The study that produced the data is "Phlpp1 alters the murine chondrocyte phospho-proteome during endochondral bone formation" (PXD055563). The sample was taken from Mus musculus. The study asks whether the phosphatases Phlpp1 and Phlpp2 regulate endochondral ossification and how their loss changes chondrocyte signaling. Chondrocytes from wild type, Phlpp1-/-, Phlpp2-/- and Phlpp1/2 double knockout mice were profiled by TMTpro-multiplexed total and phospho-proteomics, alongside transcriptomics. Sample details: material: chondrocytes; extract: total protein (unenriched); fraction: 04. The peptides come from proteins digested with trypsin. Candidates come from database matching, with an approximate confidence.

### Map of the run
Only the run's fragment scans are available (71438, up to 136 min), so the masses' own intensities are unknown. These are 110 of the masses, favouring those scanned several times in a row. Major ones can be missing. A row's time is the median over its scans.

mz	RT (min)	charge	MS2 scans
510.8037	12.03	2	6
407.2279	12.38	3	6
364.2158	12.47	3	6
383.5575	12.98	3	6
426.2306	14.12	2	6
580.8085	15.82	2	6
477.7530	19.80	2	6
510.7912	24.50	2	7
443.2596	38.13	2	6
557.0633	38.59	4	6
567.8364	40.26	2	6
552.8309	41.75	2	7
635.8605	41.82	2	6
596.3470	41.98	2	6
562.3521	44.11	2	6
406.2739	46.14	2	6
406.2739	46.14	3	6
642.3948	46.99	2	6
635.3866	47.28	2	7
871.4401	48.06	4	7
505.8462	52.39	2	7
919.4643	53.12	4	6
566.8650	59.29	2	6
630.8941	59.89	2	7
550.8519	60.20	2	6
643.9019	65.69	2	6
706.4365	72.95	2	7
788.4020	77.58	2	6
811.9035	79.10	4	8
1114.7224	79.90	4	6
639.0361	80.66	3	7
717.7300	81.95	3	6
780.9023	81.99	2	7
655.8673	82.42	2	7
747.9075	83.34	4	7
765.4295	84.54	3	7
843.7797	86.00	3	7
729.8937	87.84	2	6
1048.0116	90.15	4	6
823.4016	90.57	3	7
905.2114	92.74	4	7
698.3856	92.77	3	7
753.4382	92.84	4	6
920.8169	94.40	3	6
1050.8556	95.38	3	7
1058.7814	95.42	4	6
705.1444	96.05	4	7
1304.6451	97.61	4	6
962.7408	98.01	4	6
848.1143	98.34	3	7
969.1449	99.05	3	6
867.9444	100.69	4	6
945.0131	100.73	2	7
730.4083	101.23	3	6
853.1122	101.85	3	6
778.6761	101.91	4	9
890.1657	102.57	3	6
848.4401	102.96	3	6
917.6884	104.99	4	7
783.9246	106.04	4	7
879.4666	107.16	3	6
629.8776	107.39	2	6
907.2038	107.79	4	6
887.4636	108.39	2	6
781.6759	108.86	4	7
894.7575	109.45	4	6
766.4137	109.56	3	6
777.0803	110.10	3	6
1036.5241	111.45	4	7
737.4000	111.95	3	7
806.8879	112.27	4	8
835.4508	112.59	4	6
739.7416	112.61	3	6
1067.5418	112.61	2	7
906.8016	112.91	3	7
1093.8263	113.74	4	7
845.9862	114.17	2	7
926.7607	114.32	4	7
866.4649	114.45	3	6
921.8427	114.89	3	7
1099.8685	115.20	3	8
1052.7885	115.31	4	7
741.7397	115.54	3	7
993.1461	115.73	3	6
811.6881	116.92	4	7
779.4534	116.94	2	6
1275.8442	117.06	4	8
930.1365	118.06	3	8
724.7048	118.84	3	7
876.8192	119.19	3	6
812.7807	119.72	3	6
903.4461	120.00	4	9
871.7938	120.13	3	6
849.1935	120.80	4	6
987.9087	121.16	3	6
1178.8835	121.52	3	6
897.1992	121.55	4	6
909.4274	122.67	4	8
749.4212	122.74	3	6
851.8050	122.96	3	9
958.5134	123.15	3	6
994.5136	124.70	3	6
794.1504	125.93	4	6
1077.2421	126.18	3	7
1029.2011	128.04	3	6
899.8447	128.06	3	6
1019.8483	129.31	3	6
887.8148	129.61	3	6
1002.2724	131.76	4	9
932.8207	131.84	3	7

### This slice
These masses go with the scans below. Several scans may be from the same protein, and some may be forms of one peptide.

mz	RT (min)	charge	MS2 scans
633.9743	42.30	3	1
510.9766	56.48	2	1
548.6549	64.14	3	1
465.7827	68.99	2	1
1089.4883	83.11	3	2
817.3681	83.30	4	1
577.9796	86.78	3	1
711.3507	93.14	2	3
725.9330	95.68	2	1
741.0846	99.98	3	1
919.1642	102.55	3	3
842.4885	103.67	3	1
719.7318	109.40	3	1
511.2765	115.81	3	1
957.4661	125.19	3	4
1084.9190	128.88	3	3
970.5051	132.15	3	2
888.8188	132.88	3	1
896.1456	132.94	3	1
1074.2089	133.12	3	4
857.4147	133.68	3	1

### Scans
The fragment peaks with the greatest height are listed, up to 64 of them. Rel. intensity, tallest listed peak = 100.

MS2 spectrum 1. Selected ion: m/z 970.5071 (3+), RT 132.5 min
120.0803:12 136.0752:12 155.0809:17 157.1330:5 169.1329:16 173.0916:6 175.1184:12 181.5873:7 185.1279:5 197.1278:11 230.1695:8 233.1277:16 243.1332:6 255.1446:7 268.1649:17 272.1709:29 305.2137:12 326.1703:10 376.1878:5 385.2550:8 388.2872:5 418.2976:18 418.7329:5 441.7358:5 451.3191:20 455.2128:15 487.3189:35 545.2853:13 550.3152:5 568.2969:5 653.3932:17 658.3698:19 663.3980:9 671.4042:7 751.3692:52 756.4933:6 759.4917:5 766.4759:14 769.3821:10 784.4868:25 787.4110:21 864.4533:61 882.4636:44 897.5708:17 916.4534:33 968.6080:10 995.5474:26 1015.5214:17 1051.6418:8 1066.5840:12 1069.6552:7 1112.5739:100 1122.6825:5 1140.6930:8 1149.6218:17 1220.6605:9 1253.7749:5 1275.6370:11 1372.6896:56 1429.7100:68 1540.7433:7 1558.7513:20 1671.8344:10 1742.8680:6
Best match: (tmtpro)-LS(ph)PSLLATALEGPYPVEEIC(cam)LPR, confident
Source protein: Protein scribble homolog (Scrib, Q80U72)
Explained peaks: Y immonium = 136.0752, internal GP = 155.0809, internal LA-28 = 157.1330, internal PV-28 = 169.1329, internal AT = 173.0916, y1 = 175.1184, internal LA = 185.1279, internal PV = 197.1278, internal LE = 243.1332, y2-17 = 255.1446, y2 = 272.1709, intact tag = 305.2137, internal PVE = 326.1703, y3 = 385.2550, b1 = 418.2976, internal PVEE = 455.2128, b2-98 = 487.3189, y4 = 545.2853, internal PVEEI = 568.2969, y5 = 658.3698, b4-98 = 671.4042, b4-18 = 751.3692, b4 = 769.3821, b5-98 = 784.4868, y6 = 787.4110, b5-18 = 864.4533, b5 = 882.4636, b6-98 = 897.5708, y7 = 916.4534, b7-98 = 968.6080, b6 = 995.5474, y8 = 1015.5214, b7 = 1066.5840, b8-98 = 1069.6552, y9 = 1112.5739, b9-98 = 1140.6930, b8-18 = 1149.6218, b9-18 = 1220.6605, b10-98 = 1253.7749, y10 = 1275.6370, y11 = 1372.6896, y12 = 1429.7100, y13-18 = 1540.7433, y13 = 1558.7513, y14 = 1671.8344, y15 = 1742.8680

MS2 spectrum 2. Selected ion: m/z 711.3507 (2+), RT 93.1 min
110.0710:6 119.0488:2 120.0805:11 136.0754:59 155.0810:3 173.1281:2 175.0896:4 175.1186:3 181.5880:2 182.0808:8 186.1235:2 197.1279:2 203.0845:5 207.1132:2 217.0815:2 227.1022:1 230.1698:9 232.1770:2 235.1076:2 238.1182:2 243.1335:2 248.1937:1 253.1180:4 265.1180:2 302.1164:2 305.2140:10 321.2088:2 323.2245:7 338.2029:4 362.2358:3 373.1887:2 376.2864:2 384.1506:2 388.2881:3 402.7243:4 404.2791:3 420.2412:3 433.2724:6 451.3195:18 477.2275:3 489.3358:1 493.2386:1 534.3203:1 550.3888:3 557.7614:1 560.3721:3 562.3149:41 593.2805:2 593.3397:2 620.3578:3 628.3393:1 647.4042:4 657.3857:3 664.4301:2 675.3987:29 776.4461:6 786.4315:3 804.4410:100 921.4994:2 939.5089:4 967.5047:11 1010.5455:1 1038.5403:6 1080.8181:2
Best match: (tmtpro)-GAEIEYAMAY, confident
Source protein: Myeloid-derived growth factor (Mydgf, Q9CPT4)
Explained peaks: Y immonium = 136.0754, internal AM-28 = 175.0896, y1 = 182.0808, internal AM = 203.0845, y2-18 = 235.1076, internal EI = 243.1335, y2 = 253.1180, intact tag = 305.2140, b1 = 362.2358, b2 = 433.2724, a3 = 534.3203, b3 = 562.3149, a4 = 647.4042, b4-18 = 657.3857, b4 = 675.3987, a5 = 776.4461, b5-18 = 786.4315, b5 = 804.4410, a6 = 939.5089, b6 = 967.5047, a7 = 1010.5455, b7 = 1038.5403

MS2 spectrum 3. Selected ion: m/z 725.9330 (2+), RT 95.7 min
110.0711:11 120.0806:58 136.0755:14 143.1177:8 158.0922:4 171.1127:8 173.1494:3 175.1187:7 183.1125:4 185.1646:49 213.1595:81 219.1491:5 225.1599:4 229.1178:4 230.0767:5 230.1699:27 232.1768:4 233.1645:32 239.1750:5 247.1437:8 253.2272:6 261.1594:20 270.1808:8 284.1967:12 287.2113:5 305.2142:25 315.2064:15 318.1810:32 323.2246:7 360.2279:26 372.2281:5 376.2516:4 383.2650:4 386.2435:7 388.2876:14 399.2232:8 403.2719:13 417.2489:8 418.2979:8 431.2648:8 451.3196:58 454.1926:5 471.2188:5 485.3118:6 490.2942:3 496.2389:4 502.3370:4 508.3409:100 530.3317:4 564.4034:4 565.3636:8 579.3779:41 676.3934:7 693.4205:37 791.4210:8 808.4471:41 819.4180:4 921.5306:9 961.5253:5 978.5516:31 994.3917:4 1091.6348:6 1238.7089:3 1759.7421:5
Best match: LVFLGLDNAGK(tmtpro), confident
Source protein: Small COPII coat GTPase SAR1A (Sar1a, P36536) (or a close relative)
Explained peaks: F immonium = 120.0806, internal LG-28 = 143.1177, internal LG = 171.1127, a2 = 185.1646, b2 = 213.1595, internal VF-28 = 219.1491, internal LD = 229.1178, internal DN = 230.0767, internal FL-28 = 233.1645, internal VF = 247.1437, internal FL = 261.1594, internal LGL = 284.1967, intact tag = 305.2142, internal FLG = 318.1810, b3 = 360.2279, internal LGLD = 399.2232, internal VFLG = 417.2489, internal FLGL = 431.2648, y1 = 451.3196, a5 = 502.3370, y2 = 508.3409, b5 = 530.3317, y3 = 579.3779, y4-17 = 676.3934, y4 = 693.4205, y5-17 = 791.4210, y5 = 808.4471, y6 = 921.5306, y7-17 = 961.5253, y7 = 978.5516, y8 = 1091.6348, y9 = 1238.7089

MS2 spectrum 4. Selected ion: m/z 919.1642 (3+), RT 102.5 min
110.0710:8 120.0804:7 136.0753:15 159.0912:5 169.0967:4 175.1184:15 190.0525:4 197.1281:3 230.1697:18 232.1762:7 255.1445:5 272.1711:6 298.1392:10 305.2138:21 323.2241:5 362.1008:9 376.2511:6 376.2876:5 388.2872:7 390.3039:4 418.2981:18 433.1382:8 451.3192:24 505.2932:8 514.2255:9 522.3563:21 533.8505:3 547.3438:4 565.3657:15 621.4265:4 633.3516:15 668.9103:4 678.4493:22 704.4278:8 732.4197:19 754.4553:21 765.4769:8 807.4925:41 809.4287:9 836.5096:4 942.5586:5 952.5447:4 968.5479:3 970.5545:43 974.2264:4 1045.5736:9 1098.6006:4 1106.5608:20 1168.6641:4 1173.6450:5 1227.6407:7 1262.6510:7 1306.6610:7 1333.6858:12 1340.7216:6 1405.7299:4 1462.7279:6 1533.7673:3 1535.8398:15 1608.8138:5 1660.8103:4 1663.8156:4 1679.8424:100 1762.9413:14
Best match: (tmtpro)-LFIEYPTGSGNVYSSASGVAK(tmtpro), confident
Source protein: Probable E3 ubiquitin-protein ligase IRF2BPL (Irf2bpl, Q8K3X4)
Explained peaks: F immonium = 120.0804, Y immonium = 136.0753, intact tag = 305.2138, a1 = 390.3039, b1 = 418.2981, y1 = 451.3192, internal PTGSGN = 514.2255, y2 = 522.3563, b2 = 565.3657, y3 = 621.4265, b3 = 678.4493, y5 = 765.4769, b4 = 807.4925, y6 = 836.5096, a5 = 942.5586, b5-18 = 952.5447, b5 = 970.5545, b7 = 1168.6641, y9 = 1173.6450

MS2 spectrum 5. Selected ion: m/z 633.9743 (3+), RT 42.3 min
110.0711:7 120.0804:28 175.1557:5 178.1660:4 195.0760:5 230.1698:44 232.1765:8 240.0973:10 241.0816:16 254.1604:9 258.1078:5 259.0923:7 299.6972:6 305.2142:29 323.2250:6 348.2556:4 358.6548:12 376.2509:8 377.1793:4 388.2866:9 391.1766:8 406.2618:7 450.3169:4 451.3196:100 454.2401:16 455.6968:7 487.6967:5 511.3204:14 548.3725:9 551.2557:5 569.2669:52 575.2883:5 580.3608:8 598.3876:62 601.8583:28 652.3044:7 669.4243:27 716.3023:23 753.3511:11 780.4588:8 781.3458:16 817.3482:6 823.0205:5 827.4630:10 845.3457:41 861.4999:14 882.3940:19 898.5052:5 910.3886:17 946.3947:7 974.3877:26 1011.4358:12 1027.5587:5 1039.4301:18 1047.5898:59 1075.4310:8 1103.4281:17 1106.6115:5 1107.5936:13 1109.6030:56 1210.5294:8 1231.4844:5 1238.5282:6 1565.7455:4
Best match: RPAEDM(ox)EEEQAFK(tmtpro), confident
Source protein: Heterogeneous nuclear ribonucleoprotein K (Hnrnpk, P61979)
Explained peaks: F immonium = 120.0804, internal EQ-18 = 240.0973, internal EE-18 = 241.0816, b2 = 254.1604, internal EQ = 258.1078, internal EE = 259.0923, y2^2+ = 299.6972, intact tag = 305.2142, b6^2+ = 358.6548, y1 = 451.3196, b4 = 454.2401, b8^2+ = 487.6967, b5-18 = 551.2557, b5 = 569.2669, y2 = 598.3876, b6-64 = 652.3044, y3 = 669.4243, b6 = 716.3023, y4-17 = 780.4588, b7-64 = 781.3458, a7 = 817.3482, b7 = 845.3457, b8-64 = 910.3886, a8 = 946.3947, b8 = 974.3877, b9-64 = 1039.4301, a9 = 1075.4310, b9 = 1103.4281, b10 = 1231.4844, b11-64 = 1238.5282

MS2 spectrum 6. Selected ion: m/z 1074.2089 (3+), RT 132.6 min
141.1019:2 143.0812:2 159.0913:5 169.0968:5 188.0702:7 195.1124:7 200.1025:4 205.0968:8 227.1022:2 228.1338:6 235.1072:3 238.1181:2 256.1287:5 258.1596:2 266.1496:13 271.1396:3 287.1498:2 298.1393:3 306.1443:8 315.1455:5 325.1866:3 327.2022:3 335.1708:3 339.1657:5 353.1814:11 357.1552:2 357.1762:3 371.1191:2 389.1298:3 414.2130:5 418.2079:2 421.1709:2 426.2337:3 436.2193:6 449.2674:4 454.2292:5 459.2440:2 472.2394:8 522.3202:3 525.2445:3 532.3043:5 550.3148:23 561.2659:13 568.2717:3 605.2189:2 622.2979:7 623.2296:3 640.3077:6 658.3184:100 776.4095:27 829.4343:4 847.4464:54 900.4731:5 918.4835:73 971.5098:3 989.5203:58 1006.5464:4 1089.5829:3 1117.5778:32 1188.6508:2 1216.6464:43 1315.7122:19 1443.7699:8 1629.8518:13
Best match: (tmtpro)-GSTPEAAAQVVQWVSFADSDIVPPASTW, confident
Source protein: Elongation factor 1-gamma (Eef1g, Q9D8N0)
Explained peaks: internal PA-28 = 141.1019, internal AA = 143.0812, W immonium = 159.0913, internal PA = 169.0968, internal PP = 195.1124, internal AQ = 200.1025, y1 = 205.0968, internal PE = 227.1022, internal QV = 228.1338, internal SF = 235.1072, internal PAS-18 = 238.1181, internal PAS = 256.1287, internal PPA = 266.1496, internal AAQ = 271.1396, internal QW-28 = 287.1498, internal PEA = 298.1393, y2 = 306.1443, internal QW = 315.1455, internal QVV = 327.2022, internal PPAS = 353.1814, internal PAST = 357.1762, internal ADSD = 389.1298, internal VQW = 414.2130, internal SFAD = 421.1709, b2 = 449.2674, internal PPAST = 454.2292, a3 = 522.3202, b3-18 = 532.3043, b3 = 550.3148, y5 = 561.2659, internal PEAAAQ = 568.2717, y6-18 = 640.3077, y6 = 658.3184, b5 = 776.4095, b6-18 = 829.4343, b6 = 847.4464, b7-18 = 900.4731, b7 = 918.4835, b8-18 = 971.5098, b8 = 989.5203, a9 = 1089.5829, b9 = 1117.5778, a10 = 1188.6508, b10 = 1216.6464, b11 = 1315.7122, b12 = 1443.7699, b13 = 1629.8518

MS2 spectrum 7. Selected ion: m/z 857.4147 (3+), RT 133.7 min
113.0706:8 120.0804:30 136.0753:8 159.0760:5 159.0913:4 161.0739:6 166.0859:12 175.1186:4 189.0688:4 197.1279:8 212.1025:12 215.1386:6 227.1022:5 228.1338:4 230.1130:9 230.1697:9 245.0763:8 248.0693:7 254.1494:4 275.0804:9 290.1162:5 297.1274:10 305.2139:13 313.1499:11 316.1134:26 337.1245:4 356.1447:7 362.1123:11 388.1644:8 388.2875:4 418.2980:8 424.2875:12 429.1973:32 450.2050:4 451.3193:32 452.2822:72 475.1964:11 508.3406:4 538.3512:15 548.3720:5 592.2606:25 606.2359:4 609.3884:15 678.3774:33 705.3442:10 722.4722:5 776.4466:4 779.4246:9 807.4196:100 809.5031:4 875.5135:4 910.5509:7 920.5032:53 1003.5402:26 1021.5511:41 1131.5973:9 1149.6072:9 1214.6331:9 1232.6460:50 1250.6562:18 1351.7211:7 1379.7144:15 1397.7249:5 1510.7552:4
Best match: (tmtpro)-FPEELTQTFMSC(cam)NLITGMF, confident
Source protein: Elongation factor 1-gamma (Eef1g, Q9D8N0)
Explained peaks: F immonium = 120.0804, internal TG = 159.0760, internal GM-28 = 161.0739, y1 = 166.0859, internal GM = 189.0688, internal LT-18 = 197.1279, internal TQ-18 = 212.1025, internal LT = 215.1386, internal PE = 227.1022, internal NL = 228.1338, internal TQ = 230.1130, internal SC(cam) = 248.0693, internal C(cam)N = 275.0804, internal TGM = 290.1162, y2 = 297.1274, intact tag = 305.2139, internal PEE = 356.1447, internal SC(cam)N = 362.1123, internal C(cam)NL = 388.1644, a1 = 424.2875, b1 = 452.2822, internal SC(cam)NL = 475.1964, b3 = 678.3774, a4 = 779.4246, b4 = 807.4196, b5 = 920.5032, b6-18 = 1003.5402, b6 = 1021.5511, b7-18 = 1131.5973, b7 = 1149.6072, b8-18 = 1232.6460, b8 = 1250.6562, b9-18 = 1379.7144, b9 = 1397.7249, b10-18 = 1510.7552

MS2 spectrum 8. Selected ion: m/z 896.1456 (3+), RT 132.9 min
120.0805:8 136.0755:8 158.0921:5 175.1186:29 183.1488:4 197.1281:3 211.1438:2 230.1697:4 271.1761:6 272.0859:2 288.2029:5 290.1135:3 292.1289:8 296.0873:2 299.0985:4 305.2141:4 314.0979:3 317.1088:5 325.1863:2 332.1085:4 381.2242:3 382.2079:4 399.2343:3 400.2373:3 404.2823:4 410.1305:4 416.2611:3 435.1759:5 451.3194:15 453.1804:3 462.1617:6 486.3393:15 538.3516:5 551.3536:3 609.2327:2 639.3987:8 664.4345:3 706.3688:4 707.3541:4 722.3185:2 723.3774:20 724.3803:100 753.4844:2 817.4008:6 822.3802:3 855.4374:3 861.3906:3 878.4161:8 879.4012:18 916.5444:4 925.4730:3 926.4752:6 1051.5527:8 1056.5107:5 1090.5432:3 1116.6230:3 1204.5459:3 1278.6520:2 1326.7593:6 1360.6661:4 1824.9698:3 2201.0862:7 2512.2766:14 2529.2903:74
Best match: (tmtpro)-SVNQESFIEPLAETITDVLVR and a sodium ion in place of a proton (+21.982 Da), position not fixed by the fragments, doubtful
Source protein: Induced myeloid leukemia cell differentiation protein Mcl-1 homolog (Mcl1, P97287), if the peptide is right
Explained peaks: F immonium = 120.0805, y1-17 = 158.0921, y1 = 175.1186, intact tag = 305.2141, y4 = 486.3393, y8 = 916.5444, y10 = 1116.6230, y12 = 1326.7593, b9 = 1360.6661, y16 = 1824.9698, b17 = 2201.0862

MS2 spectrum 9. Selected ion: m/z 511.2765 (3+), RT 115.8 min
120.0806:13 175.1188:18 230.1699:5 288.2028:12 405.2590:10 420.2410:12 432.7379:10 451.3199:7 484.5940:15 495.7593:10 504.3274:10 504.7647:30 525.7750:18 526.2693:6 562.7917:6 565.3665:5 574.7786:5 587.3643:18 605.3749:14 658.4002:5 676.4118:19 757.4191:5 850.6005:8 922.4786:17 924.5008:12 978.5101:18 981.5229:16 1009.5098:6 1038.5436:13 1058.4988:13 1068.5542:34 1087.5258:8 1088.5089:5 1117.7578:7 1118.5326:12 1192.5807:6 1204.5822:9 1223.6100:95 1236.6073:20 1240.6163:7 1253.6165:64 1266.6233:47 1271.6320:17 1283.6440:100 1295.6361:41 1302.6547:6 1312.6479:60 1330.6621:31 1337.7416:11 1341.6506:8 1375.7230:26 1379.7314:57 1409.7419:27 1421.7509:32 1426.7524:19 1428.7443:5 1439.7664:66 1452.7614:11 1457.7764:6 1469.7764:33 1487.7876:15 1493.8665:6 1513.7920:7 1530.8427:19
Best match: no peptide assigned

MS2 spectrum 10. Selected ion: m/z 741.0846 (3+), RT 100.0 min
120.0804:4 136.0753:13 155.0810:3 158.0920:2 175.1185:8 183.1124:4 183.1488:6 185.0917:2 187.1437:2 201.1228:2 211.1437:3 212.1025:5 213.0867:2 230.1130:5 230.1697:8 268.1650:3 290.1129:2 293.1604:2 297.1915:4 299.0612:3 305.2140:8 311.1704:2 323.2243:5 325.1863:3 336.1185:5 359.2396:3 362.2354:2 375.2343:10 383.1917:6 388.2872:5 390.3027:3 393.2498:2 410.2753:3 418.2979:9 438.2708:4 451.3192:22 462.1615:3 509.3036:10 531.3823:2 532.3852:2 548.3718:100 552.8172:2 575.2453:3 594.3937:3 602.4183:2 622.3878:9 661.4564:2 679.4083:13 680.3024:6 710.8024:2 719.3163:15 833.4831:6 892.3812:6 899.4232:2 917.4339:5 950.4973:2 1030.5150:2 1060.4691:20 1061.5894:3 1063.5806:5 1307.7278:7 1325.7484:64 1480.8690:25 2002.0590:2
Best match: GSYGDLGGPIITTQVTIPK(tmtpro), fairly confident
Source protein: Heterogeneous nuclear ribonucleoprotein K (Hnrnpk, P61979)
Explained peaks: Y immonium = 136.0753, internal GGP = 212.1025, internal GPI = 268.1650, b3-18 = 290.1129, intact tag = 305.2140, internal LGGP = 325.1863, internal YGD = 336.1185, y1 = 451.3192, b5-18 = 462.1615, y2 = 548.3718, b6-18 = 575.2453, y3 = 661.4564, b10-18 = 899.4232, b10 = 917.4339, b11 = 1030.5150

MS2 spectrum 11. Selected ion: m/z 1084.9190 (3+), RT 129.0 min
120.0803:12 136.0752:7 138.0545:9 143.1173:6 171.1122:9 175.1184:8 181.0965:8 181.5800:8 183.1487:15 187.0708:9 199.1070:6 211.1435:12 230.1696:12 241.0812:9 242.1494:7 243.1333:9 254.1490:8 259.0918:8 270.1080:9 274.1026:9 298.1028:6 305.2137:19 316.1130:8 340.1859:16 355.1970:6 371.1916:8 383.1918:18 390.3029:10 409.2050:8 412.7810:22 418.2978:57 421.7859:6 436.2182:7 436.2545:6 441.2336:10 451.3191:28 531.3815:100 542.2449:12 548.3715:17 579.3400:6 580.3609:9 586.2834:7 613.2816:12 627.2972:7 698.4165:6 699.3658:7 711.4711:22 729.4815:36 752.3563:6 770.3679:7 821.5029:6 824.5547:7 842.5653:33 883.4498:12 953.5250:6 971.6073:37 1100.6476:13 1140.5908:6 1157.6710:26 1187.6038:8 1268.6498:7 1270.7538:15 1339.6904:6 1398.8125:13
Best match: (tmtpro)-IIPTLEEGLQLPSPTATSQLPLESDAVE, fairly confident
Source protein: Heterogeneous nuclear ribonucleoprotein K (Hnrnpk, P61979)
Explained peaks: internal GL-28 = 143.1173, internal GL = 171.1122, internal PT-18 = 181.0965, internal IP-28 = 183.1487, internal EG = 187.0708, internal PT = 199.1070, internal IP = 211.1435, internal EE-18 = 241.0812, internal LQ = 242.1494, internal LE = 243.1333, internal EE = 259.0918, internal SDA = 274.1026, internal EEG-18 = 298.1028, intact tag = 305.2137, internal EEG = 316.1130, internal PLE = 340.1859, internal PTAT = 371.1916, internal PSPT = 383.1918, a1 = 390.3029, b1 = 418.2978, internal PTLE = 441.2336, b2 = 531.3815, internal PLESD = 542.2449, internal PTATSQ = 586.2834, internal PLESDA = 613.2816, internal PTLEEG = 627.2972, b4-18 = 711.4711, b4 = 729.4815, b5-18 = 824.5547, b5 = 842.5653, b6 = 971.6073, b7 = 1100.6476, b8 = 1157.6710, b9 = 1270.7538, b10 = 1398.8125

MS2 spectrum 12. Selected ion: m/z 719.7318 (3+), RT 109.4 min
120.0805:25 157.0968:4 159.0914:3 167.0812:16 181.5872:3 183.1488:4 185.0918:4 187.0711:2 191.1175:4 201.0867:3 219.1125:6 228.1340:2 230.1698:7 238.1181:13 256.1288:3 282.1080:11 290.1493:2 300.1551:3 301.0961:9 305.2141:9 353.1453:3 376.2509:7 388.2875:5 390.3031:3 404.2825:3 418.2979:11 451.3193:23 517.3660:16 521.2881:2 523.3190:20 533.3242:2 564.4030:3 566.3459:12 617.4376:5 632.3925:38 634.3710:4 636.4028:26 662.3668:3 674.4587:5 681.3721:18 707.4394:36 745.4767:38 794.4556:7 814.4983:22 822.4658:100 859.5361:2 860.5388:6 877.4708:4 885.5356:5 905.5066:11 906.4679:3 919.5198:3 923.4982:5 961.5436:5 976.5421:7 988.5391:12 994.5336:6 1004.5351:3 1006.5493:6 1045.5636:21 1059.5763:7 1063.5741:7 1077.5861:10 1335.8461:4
Best match: no reliable match

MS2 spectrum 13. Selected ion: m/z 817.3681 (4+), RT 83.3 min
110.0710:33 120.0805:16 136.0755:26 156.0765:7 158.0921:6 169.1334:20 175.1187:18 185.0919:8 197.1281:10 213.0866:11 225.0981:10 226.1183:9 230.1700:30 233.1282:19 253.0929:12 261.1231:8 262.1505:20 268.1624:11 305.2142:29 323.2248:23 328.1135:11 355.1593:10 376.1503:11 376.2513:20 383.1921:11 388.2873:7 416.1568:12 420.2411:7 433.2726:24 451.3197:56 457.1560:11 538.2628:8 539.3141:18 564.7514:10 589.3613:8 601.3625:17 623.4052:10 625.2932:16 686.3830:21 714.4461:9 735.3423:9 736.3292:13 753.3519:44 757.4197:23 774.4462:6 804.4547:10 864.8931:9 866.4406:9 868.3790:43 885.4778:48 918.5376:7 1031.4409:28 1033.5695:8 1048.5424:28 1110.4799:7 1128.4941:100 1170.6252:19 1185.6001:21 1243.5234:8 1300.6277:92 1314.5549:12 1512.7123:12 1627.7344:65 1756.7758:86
Best match: (tmtpro)-AYFAQYHDPDDEPVADPYDQSFESR, confident
Source protein: Mitogen-activated protein kinase 14 (Mapk14, P47811)
Explained peaks: H immonium = 110.0710, F immonium = 120.0805, Y immonium = 136.0755, y1-17 = 158.0921, internal PV-28 = 169.1334, y1 = 175.1187, internal DP-28 = 185.0919, internal PV = 197.1281, internal DP = 213.0866, internal HD-28 = 225.0981, internal HD = 253.0929, y4-17^2+ = 261.1231, y2 = 262.1505, intact tag = 305.2142, internal DPD = 328.1135, internal DPY = 376.1503, b1 = 376.2513, internal PVAD = 383.1921, internal YHD = 416.1568, internal PDDE = 457.1560, y4 = 538.2628, b2 = 539.3141, y9^2+ = 564.7514, y5 = 625.2932, b3 = 686.3830, y6-18 = 735.3423, y6-17 = 736.3292, y6 = 753.3519, b4 = 757.4197, y7 = 868.3790, b5 = 885.4778, y8 = 1031.4409, b6 = 1048.5424, y9-18 = 1110.4799, y9 = 1128.4941, b7 = 1185.6001, y10 = 1243.5234, b8 = 1300.6277, y11 = 1314.5549, b10 = 1512.7123, b11 = 1627.7344, b12 = 1756.7758

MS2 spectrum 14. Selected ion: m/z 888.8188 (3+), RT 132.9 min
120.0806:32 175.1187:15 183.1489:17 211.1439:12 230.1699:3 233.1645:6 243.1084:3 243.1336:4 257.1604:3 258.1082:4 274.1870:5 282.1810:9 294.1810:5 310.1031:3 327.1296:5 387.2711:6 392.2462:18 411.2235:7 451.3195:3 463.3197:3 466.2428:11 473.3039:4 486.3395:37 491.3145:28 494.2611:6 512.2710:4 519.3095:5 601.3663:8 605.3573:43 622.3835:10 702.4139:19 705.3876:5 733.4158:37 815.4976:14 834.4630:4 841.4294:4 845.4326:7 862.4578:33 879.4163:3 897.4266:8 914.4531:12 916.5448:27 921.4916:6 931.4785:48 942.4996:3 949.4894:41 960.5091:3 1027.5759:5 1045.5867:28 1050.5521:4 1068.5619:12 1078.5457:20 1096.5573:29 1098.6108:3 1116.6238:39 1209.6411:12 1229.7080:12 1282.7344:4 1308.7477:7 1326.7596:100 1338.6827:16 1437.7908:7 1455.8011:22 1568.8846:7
Best match: (tmtpro)-SVNQESFIEPLAETITDVLVR, confident
Source protein: Induced myeloid leukemia cell differentiation protein Mcl-1 homolog (Mcl1, P97287)
Explained peaks: F immonium = 120.0806, y1 = 175.1187, internal PL-28 = 183.1489, internal PL = 211.1439, internal NQ = 243.1084, internal IE = 243.1336, y2-17 = 257.1604, internal QE = 258.1082, y2 = 274.1870, internal PLA = 282.1810, y3 = 387.2711, b1 = 392.2462, internal EPLA = 411.2235, a2 = 463.3197, b2-18 = 473.3039, y4 = 486.3395, b2 = 491.3145, internal PLAET = 512.2710, y5 = 601.3663, b3 = 605.3573, y6 = 702.4139, b4 = 733.4158, y7 = 815.4976, a5 = 834.4630, b5-17 = 845.4326, b5 = 862.4578, y8 = 916.5448, a6 = 921.4916, b6-18 = 931.4785, b6 = 949.4894, y9-18 = 1027.5759, y9 = 1045.5867, a7 = 1068.5619, b7-18 = 1078.5457, b7 = 1096.5573, y10-18 = 1098.6108, y10 = 1116.6238, b8 = 1209.6411, y11 = 1229.7080, y12-18 = 1308.7477, y12 = 1326.7596, b9 = 1338.6827, y13-18 = 1437.7908, y13 = 1455.8011, y14 = 1568.8846

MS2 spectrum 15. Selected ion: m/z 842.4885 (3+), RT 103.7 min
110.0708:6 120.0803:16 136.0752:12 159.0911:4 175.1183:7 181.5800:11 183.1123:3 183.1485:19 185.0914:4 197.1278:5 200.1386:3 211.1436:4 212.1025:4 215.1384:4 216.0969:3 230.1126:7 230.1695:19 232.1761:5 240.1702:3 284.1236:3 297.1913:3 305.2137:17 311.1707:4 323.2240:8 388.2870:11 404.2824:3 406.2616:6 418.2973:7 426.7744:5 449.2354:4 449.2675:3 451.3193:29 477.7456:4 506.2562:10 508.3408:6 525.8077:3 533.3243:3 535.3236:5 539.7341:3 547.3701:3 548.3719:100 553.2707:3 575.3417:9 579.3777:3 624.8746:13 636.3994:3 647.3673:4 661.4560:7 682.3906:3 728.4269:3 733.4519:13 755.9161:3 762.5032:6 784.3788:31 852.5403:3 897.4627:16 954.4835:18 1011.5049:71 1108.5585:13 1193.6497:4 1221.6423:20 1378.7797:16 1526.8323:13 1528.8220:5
Relative to scan 10, this peptide measures about 304.21 Da heavier. Shared peaks include scan 10's y1, y2 and y3. Shifted by that mass: scan 10's b10 to 1221.6423.
Best match: (tmtpro)-GSYGDLGGPIITTQVTIPK(tmtpro), confident
Source protein: Heterogeneous nuclear ribonucleoprotein K (Hnrnpk, P61979)
Explained peaks: Y immonium = 136.0752, internal PI-28 = 183.1485, internal IT-18 = 197.1278, internal PI = 211.1436, internal GGP = 212.1025, internal IT = 215.1384, internal TQ = 230.1126, intact tag = 305.2137, b2 = 449.2675, y1 = 451.3193, y2 = 548.3719, y3 = 661.4560, y4 = 762.5032, b5 = 784.3788, b6 = 897.4627, b7 = 954.4835, b8 = 1011.5049, b9 = 1108.5585, a10 = 1193.6497, b10 = 1221.6423

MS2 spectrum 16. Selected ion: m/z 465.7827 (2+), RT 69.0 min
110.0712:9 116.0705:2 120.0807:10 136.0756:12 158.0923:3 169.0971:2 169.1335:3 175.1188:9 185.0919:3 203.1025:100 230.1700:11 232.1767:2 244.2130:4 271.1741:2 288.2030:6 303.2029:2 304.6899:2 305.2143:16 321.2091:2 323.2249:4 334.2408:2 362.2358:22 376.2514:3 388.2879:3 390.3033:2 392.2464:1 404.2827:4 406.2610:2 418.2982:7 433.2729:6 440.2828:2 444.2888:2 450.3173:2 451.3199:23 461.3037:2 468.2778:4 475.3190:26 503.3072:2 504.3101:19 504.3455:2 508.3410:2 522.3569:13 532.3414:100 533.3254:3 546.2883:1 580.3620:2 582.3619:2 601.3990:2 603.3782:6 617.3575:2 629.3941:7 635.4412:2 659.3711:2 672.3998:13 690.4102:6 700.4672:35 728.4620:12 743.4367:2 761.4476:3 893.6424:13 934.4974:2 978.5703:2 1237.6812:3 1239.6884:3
Best match: (tmtpro)-GLGPVPS, fairly confident
Source protein: Protein scribble homolog (Scrib, Q80U72)
Explained peaks: y2-18 = 185.0919, y2 = 203.1025, intact tag = 305.2143, a1 = 334.2408, b1 = 362.2358, b2 = 475.3190, a3 = 504.3455, b3 = 532.3414, a4 = 601.3990, b4 = 629.3941, a5 = 700.4672, b5 = 728.4620

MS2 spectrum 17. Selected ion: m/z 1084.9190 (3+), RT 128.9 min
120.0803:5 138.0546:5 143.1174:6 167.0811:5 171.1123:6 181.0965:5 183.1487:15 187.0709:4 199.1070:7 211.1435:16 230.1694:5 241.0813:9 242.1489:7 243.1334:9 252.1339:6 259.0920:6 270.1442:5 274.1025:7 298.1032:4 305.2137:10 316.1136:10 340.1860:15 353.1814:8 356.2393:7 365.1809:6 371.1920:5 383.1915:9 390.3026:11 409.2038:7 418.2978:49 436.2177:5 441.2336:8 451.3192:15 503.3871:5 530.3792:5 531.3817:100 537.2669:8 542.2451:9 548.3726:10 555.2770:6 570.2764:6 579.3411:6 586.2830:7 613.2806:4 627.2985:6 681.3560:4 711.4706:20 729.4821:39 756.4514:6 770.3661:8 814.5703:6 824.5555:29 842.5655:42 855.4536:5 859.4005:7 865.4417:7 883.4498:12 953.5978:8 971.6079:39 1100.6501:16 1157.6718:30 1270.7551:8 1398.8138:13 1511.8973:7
Same precursor as scan 11 and at about the same time. The peaks in common include scan 11's b2, b4, b5, b6, b7, b8, b9 and b10.
Best match: (tmtpro)-IIPTLEEGLQLPSPTATSQLPLESDAVE, fairly confident
Source protein: Heterogeneous nuclear ribonucleoprotein K (Hnrnpk, P61979)
Explained peaks: internal GL-28 = 143.1174, internal GL = 171.1123, internal PT-18 = 181.0965, internal IP-28 = 183.1487, internal EG = 187.0709, internal PT = 199.1070, internal IP = 211.1435, internal EE-18 = 241.0813, internal LQ = 242.1489, internal LE = 243.1334, internal PTA-18 = 252.1339, internal EE = 259.0920, internal PTA = 270.1442, internal SDA = 274.1025, internal EEG-18 = 298.1032, intact tag = 305.2137, internal EEG = 316.1136, internal PLE = 340.1860, internal PTAT = 371.1920, internal PSPT = 383.1915, a1 = 390.3026, b1 = 418.2978, internal PTLE = 441.2336, a2 = 503.3871, b2 = 531.3817, internal PLESD = 542.2451, internal PSPTAT = 555.2770, internal PTLEE = 570.2764, internal PTATSQ = 586.2830, internal PLESDA = 613.2806, internal PTLEEG = 627.2985, b4-18 = 711.4706, b4 = 729.4821, a5 = 814.5703, b5-18 = 824.5555, b5 = 842.5655, y8 = 859.4005, b6-18 = 953.5978, b6 = 971.6079, b7 = 1100.6501, b8 = 1157.6718, b9 = 1270.7551, b10 = 1398.8138, b11 = 1511.8973

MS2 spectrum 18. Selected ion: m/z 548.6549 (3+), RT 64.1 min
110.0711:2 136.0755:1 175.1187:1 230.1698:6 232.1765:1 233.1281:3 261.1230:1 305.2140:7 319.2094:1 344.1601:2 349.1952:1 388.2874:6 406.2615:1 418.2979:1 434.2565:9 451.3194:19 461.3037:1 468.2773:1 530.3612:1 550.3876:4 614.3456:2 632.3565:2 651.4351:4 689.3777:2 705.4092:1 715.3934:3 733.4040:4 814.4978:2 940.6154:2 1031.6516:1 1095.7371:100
Best match: (tmtpro)-EPTTPYTVK(tmtpro), confident
Source protein: Probable RNA-binding protein 19 (Rbm19, Q8R3C6)
Explained peaks: Y immonium = 136.0755, intact tag = 305.2140, a1 = 406.2615, b1 = 434.2565, y1 = 451.3194, y2 = 550.3876, b3-18 = 614.3456, b3 = 632.3565, y3 = 651.4351, a4 = 705.4092, b4-18 = 715.3934, b4 = 733.4040, y4 = 814.4978

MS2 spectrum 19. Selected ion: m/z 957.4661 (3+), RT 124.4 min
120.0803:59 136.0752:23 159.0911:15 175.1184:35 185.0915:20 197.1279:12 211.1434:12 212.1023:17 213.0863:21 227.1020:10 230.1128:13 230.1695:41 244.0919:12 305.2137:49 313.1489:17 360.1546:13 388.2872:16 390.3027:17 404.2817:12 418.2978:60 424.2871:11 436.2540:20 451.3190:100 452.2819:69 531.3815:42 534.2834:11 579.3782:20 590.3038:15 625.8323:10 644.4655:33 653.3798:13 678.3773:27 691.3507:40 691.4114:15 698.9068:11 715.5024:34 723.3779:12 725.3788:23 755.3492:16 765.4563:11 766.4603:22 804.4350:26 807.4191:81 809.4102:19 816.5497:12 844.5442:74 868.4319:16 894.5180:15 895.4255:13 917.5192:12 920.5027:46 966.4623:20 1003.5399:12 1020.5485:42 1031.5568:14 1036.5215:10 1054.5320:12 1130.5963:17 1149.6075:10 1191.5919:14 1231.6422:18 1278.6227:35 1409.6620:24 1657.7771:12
Against scan 7, this peptide measures about 300.15 Da heavier. Recurring here: scan 7's b1, b3, b4, b5 and b7.
Best match: (tmtpro)-FPEELTQTFMSC(cam)NLITGM(ox)FQR, fairly confident
Source protein: Elongation factor 1-gamma (Eef1g, Q9D8N0)
Explained peaks: F immonium = 120.0803, y1 = 175.1184, intact tag = 305.2137, a1 = 424.2871, b1 = 452.2819, y5-64 = 590.3038, b3 = 678.3773, y6-64 = 691.3507, y6 = 755.3492, y7-64 = 804.4350, b4 = 807.4191, y7 = 868.4319, y8-64 = 917.5192, b5 = 920.5027, b6-18 = 1003.5399, y9-64 = 1031.5568, b7 = 1149.6075, y10-64 = 1191.5919, y11-64 = 1278.6227, y12-64 = 1409.6620, y14-64 = 1657.7771

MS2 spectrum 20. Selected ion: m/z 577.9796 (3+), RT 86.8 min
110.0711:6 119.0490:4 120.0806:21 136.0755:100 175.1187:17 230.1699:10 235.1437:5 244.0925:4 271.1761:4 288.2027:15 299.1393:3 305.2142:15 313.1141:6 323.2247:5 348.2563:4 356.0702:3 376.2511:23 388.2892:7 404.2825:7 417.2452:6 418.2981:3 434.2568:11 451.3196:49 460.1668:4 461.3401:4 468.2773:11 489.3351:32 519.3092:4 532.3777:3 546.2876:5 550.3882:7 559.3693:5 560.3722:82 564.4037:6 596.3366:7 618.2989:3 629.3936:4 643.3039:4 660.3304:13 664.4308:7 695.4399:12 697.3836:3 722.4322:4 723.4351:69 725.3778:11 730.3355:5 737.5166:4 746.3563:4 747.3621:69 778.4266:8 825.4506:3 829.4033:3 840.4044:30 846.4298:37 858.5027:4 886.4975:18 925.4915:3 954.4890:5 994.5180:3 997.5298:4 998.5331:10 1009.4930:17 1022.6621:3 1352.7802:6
Best match: (tmtpro)-AIAYYVSNEELR, confident
Source protein: Elongation factor 1-gamma (Eef1g, Q9D8N0)
Explained peaks: Y immonium = 136.0755, y1 = 175.1187, internal NE = 244.0925, y2-17 = 271.1761, y2 = 288.2027, intact tag = 305.2142, a1 = 348.2563, b1 = 376.2511, y3 = 417.2452, internal SNEE = 460.1668, a2 = 461.3401, b2 = 489.3351, a3 = 532.3777, y4 = 546.2876, b3 = 560.3722, y5-17 = 643.3039, y5 = 660.3304, a4 = 695.4399, b4 = 723.4351, y6-17 = 730.3355, y6 = 747.3621, y7-17 = 829.4033, y7 = 846.4298, a5 = 858.5027, b5 = 886.4975, y8 = 1009.4930

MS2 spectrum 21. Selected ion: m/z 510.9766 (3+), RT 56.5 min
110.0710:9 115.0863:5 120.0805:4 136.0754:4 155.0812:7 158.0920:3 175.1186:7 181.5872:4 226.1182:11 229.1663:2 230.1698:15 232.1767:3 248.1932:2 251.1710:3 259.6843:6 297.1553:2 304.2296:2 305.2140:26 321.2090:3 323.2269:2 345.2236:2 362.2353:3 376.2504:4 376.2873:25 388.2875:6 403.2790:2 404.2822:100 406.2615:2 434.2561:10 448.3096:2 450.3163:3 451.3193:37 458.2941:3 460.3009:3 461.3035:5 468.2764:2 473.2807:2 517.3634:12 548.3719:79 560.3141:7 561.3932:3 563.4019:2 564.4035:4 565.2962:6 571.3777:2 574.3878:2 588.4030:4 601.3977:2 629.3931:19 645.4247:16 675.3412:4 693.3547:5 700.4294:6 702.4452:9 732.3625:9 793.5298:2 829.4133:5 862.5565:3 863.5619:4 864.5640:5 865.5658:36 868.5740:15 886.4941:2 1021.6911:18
Best match: (tmtpro)-VPQAEGPPK(tmtpro), confident
Source protein: Protein scribble homolog (Scrib, Q80U72)
Explained peaks: internal GP = 155.0812, internal PQ = 226.1182, internal PQA = 297.1553, intact tag = 305.2140, a1 = 376.2873, b1 = 404.2822, y1 = 451.3193, y2 = 548.3719, a3 = 601.3977, b3 = 629.3931, y3 = 645.4247, b4 = 700.4294, y4 = 702.4452, b6 = 886.4941

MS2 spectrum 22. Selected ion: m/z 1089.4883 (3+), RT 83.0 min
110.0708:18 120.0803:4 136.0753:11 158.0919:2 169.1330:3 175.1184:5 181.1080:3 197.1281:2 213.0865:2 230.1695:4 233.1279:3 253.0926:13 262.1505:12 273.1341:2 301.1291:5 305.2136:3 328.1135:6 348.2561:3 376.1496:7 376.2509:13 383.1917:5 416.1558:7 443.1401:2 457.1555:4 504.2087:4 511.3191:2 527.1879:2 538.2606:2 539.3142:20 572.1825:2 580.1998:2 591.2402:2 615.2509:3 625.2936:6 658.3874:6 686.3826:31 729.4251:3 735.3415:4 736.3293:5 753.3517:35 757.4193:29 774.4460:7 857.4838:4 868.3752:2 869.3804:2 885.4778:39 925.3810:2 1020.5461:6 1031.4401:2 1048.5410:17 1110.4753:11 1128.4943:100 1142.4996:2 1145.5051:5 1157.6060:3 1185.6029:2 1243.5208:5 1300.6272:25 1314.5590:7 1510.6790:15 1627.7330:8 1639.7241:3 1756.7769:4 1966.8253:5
The same neutral mass as scan 13, in a different charge state and at about the same time. Recurring here: that scan's y4, y5, y6, y7, y8, y9, y10 and y11.
Best match: (tmtpro)-AYFAQYHDPDDEPVADPYDQSFESR, confident
Source protein: Mitogen-activated protein kinase 14 (Mapk14, P47811)
Explained peaks: H immonium = 110.0708, F immonium = 120.0803, Y immonium = 136.0753, y1-17 = 158.0919, internal PV-28 = 169.1330, y1 = 175.1184, internal PV = 197.1281, internal DP = 213.0865, internal HD = 253.0926, y2 = 262.1505, internal YH-28 = 273.1341, internal YH = 301.1291, intact tag = 305.2136, internal DPD = 328.1135, a1 = 348.2561, internal DPY = 376.1496, b1 = 376.2509, internal PVAD = 383.1917, internal YHD = 416.1558, internal DPDD = 443.1401, internal PDDE = 457.1555, internal PYDQ = 504.2087, a2 = 511.3191, y4 = 538.2606, b2 = 539.3142, internal PYDQS = 591.2402, y5 = 625.2936, a3 = 658.3874, b3 = 686.3826, a4 = 729.4251, y6-18 = 735.3415, y6-17 = 736.3293, y6 = 753.3517, b4 = 757.4193, a5 = 857.4838, y7 = 868.3752, b5 = 885.4778, a6 = 1020.5461, y8 = 1031.4401, b6 = 1048.5410, y9-18 = 1110.4753, y9 = 1128.4943, a7 = 1157.6060, b7 = 1185.6029, y10 = 1243.5208, b8 = 1300.6272, y11 = 1314.5590, y13 = 1510.6790, b11 = 1627.7330, y14 = 1639.7241, b12 = 1756.7769, y17 = 1966.8253

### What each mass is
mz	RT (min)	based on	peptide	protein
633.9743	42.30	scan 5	RPAEDM(ox)EEEQAFK(tmtpro)	Hnrnpk
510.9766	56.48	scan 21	(tmtpro)-VPQAEGPPK(tmtpro)	Scrib
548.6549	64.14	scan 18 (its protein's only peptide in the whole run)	(tmtpro)-EPTTPYTVK(tmtpro)	Rbm19 (rests on one peptide)
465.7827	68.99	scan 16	(tmtpro)-GLGPVPS	Scrib
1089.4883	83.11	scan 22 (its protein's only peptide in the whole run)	(tmtpro)-AYFAQYHDPDDEPVADPYDQSFESR	Mapk14 (rests on one peptide)
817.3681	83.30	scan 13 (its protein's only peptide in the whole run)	(tmtpro)-AYFAQYHDPDDEPVADPYDQSFESR	Mapk14 (rests on one peptide)
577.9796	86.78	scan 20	(tmtpro)-AIAYYVSNEELR	Eef1g
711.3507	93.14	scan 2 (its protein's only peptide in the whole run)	(tmtpro)-GAEIEYAMAY	Mydgf (rests on one peptide)
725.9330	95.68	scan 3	LVFLGLDNAGK(tmtpro)	Sar1a (or a close relative)
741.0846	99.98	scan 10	GSYGDLGGPIITTQVTIPK(tmtpro)	Hnrnpk
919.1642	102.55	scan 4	(tmtpro)-LFIEYPTGSGNVYSSASGVAK(tmtpro)	Irf2bpl
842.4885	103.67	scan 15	(tmtpro)-GSYGDLGGPIITTQVTIPK(tmtpro)	Hnrnpk
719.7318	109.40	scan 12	unknown	-
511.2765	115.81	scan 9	unknown	-
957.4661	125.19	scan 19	(tmtpro)-FPEELTQTFMSC(cam)NLITGM(ox)FQR	Eef1g
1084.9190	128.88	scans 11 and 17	(tmtpro)-IIPTLEEGLQLPSPTATSQLPLESDAVE	Hnrnpk
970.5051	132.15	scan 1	(tmtpro)-LS(ph)PSLLATALEGPYPVEEIC(cam)LPR	Scrib
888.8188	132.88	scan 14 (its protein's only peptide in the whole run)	(tmtpro)-SVNQESFIEPLAETITDVLVR	Mcl1 (rests on one peptide)
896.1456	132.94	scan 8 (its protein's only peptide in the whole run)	(tmtpro)-SVNQESFIEPLAETITDVLVR with a sodium ion in place of a proton (+21.982 Da); the site is not settled (only a guess)	Mcl1, if the peptide is right (rests on one peptide)
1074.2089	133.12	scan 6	(tmtpro)-GSTPEAAAQVVQWVSFADSDIVPPASTW	Eef1g
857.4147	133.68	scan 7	(tmtpro)-FPEELTQTFMSC(cam)NLITGMF	Eef1g

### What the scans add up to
- Scans 1, 16 and 21: 3 peptides of Protein scribble homolog (Scrib, Q80U72). These scans cover residues 973-995, 1378-1386 and 1659-1665 of its 1665 residues.
- Scans 5, 10, 11, 15 and 17: 3 peptides of Heterogeneous nuclear ribonucleoprotein K (Hnrnpk, P61979). These scans cover residues 22-34, 104-131 and 378-396 of its 463 residues.
- Scans 6, 7, 19 and 20: 4 peptides of Elongation factor 1-gamma (Eef1g, Q9D8N0). These scans cover residues 74-113 and 328-348 of its 437 residues.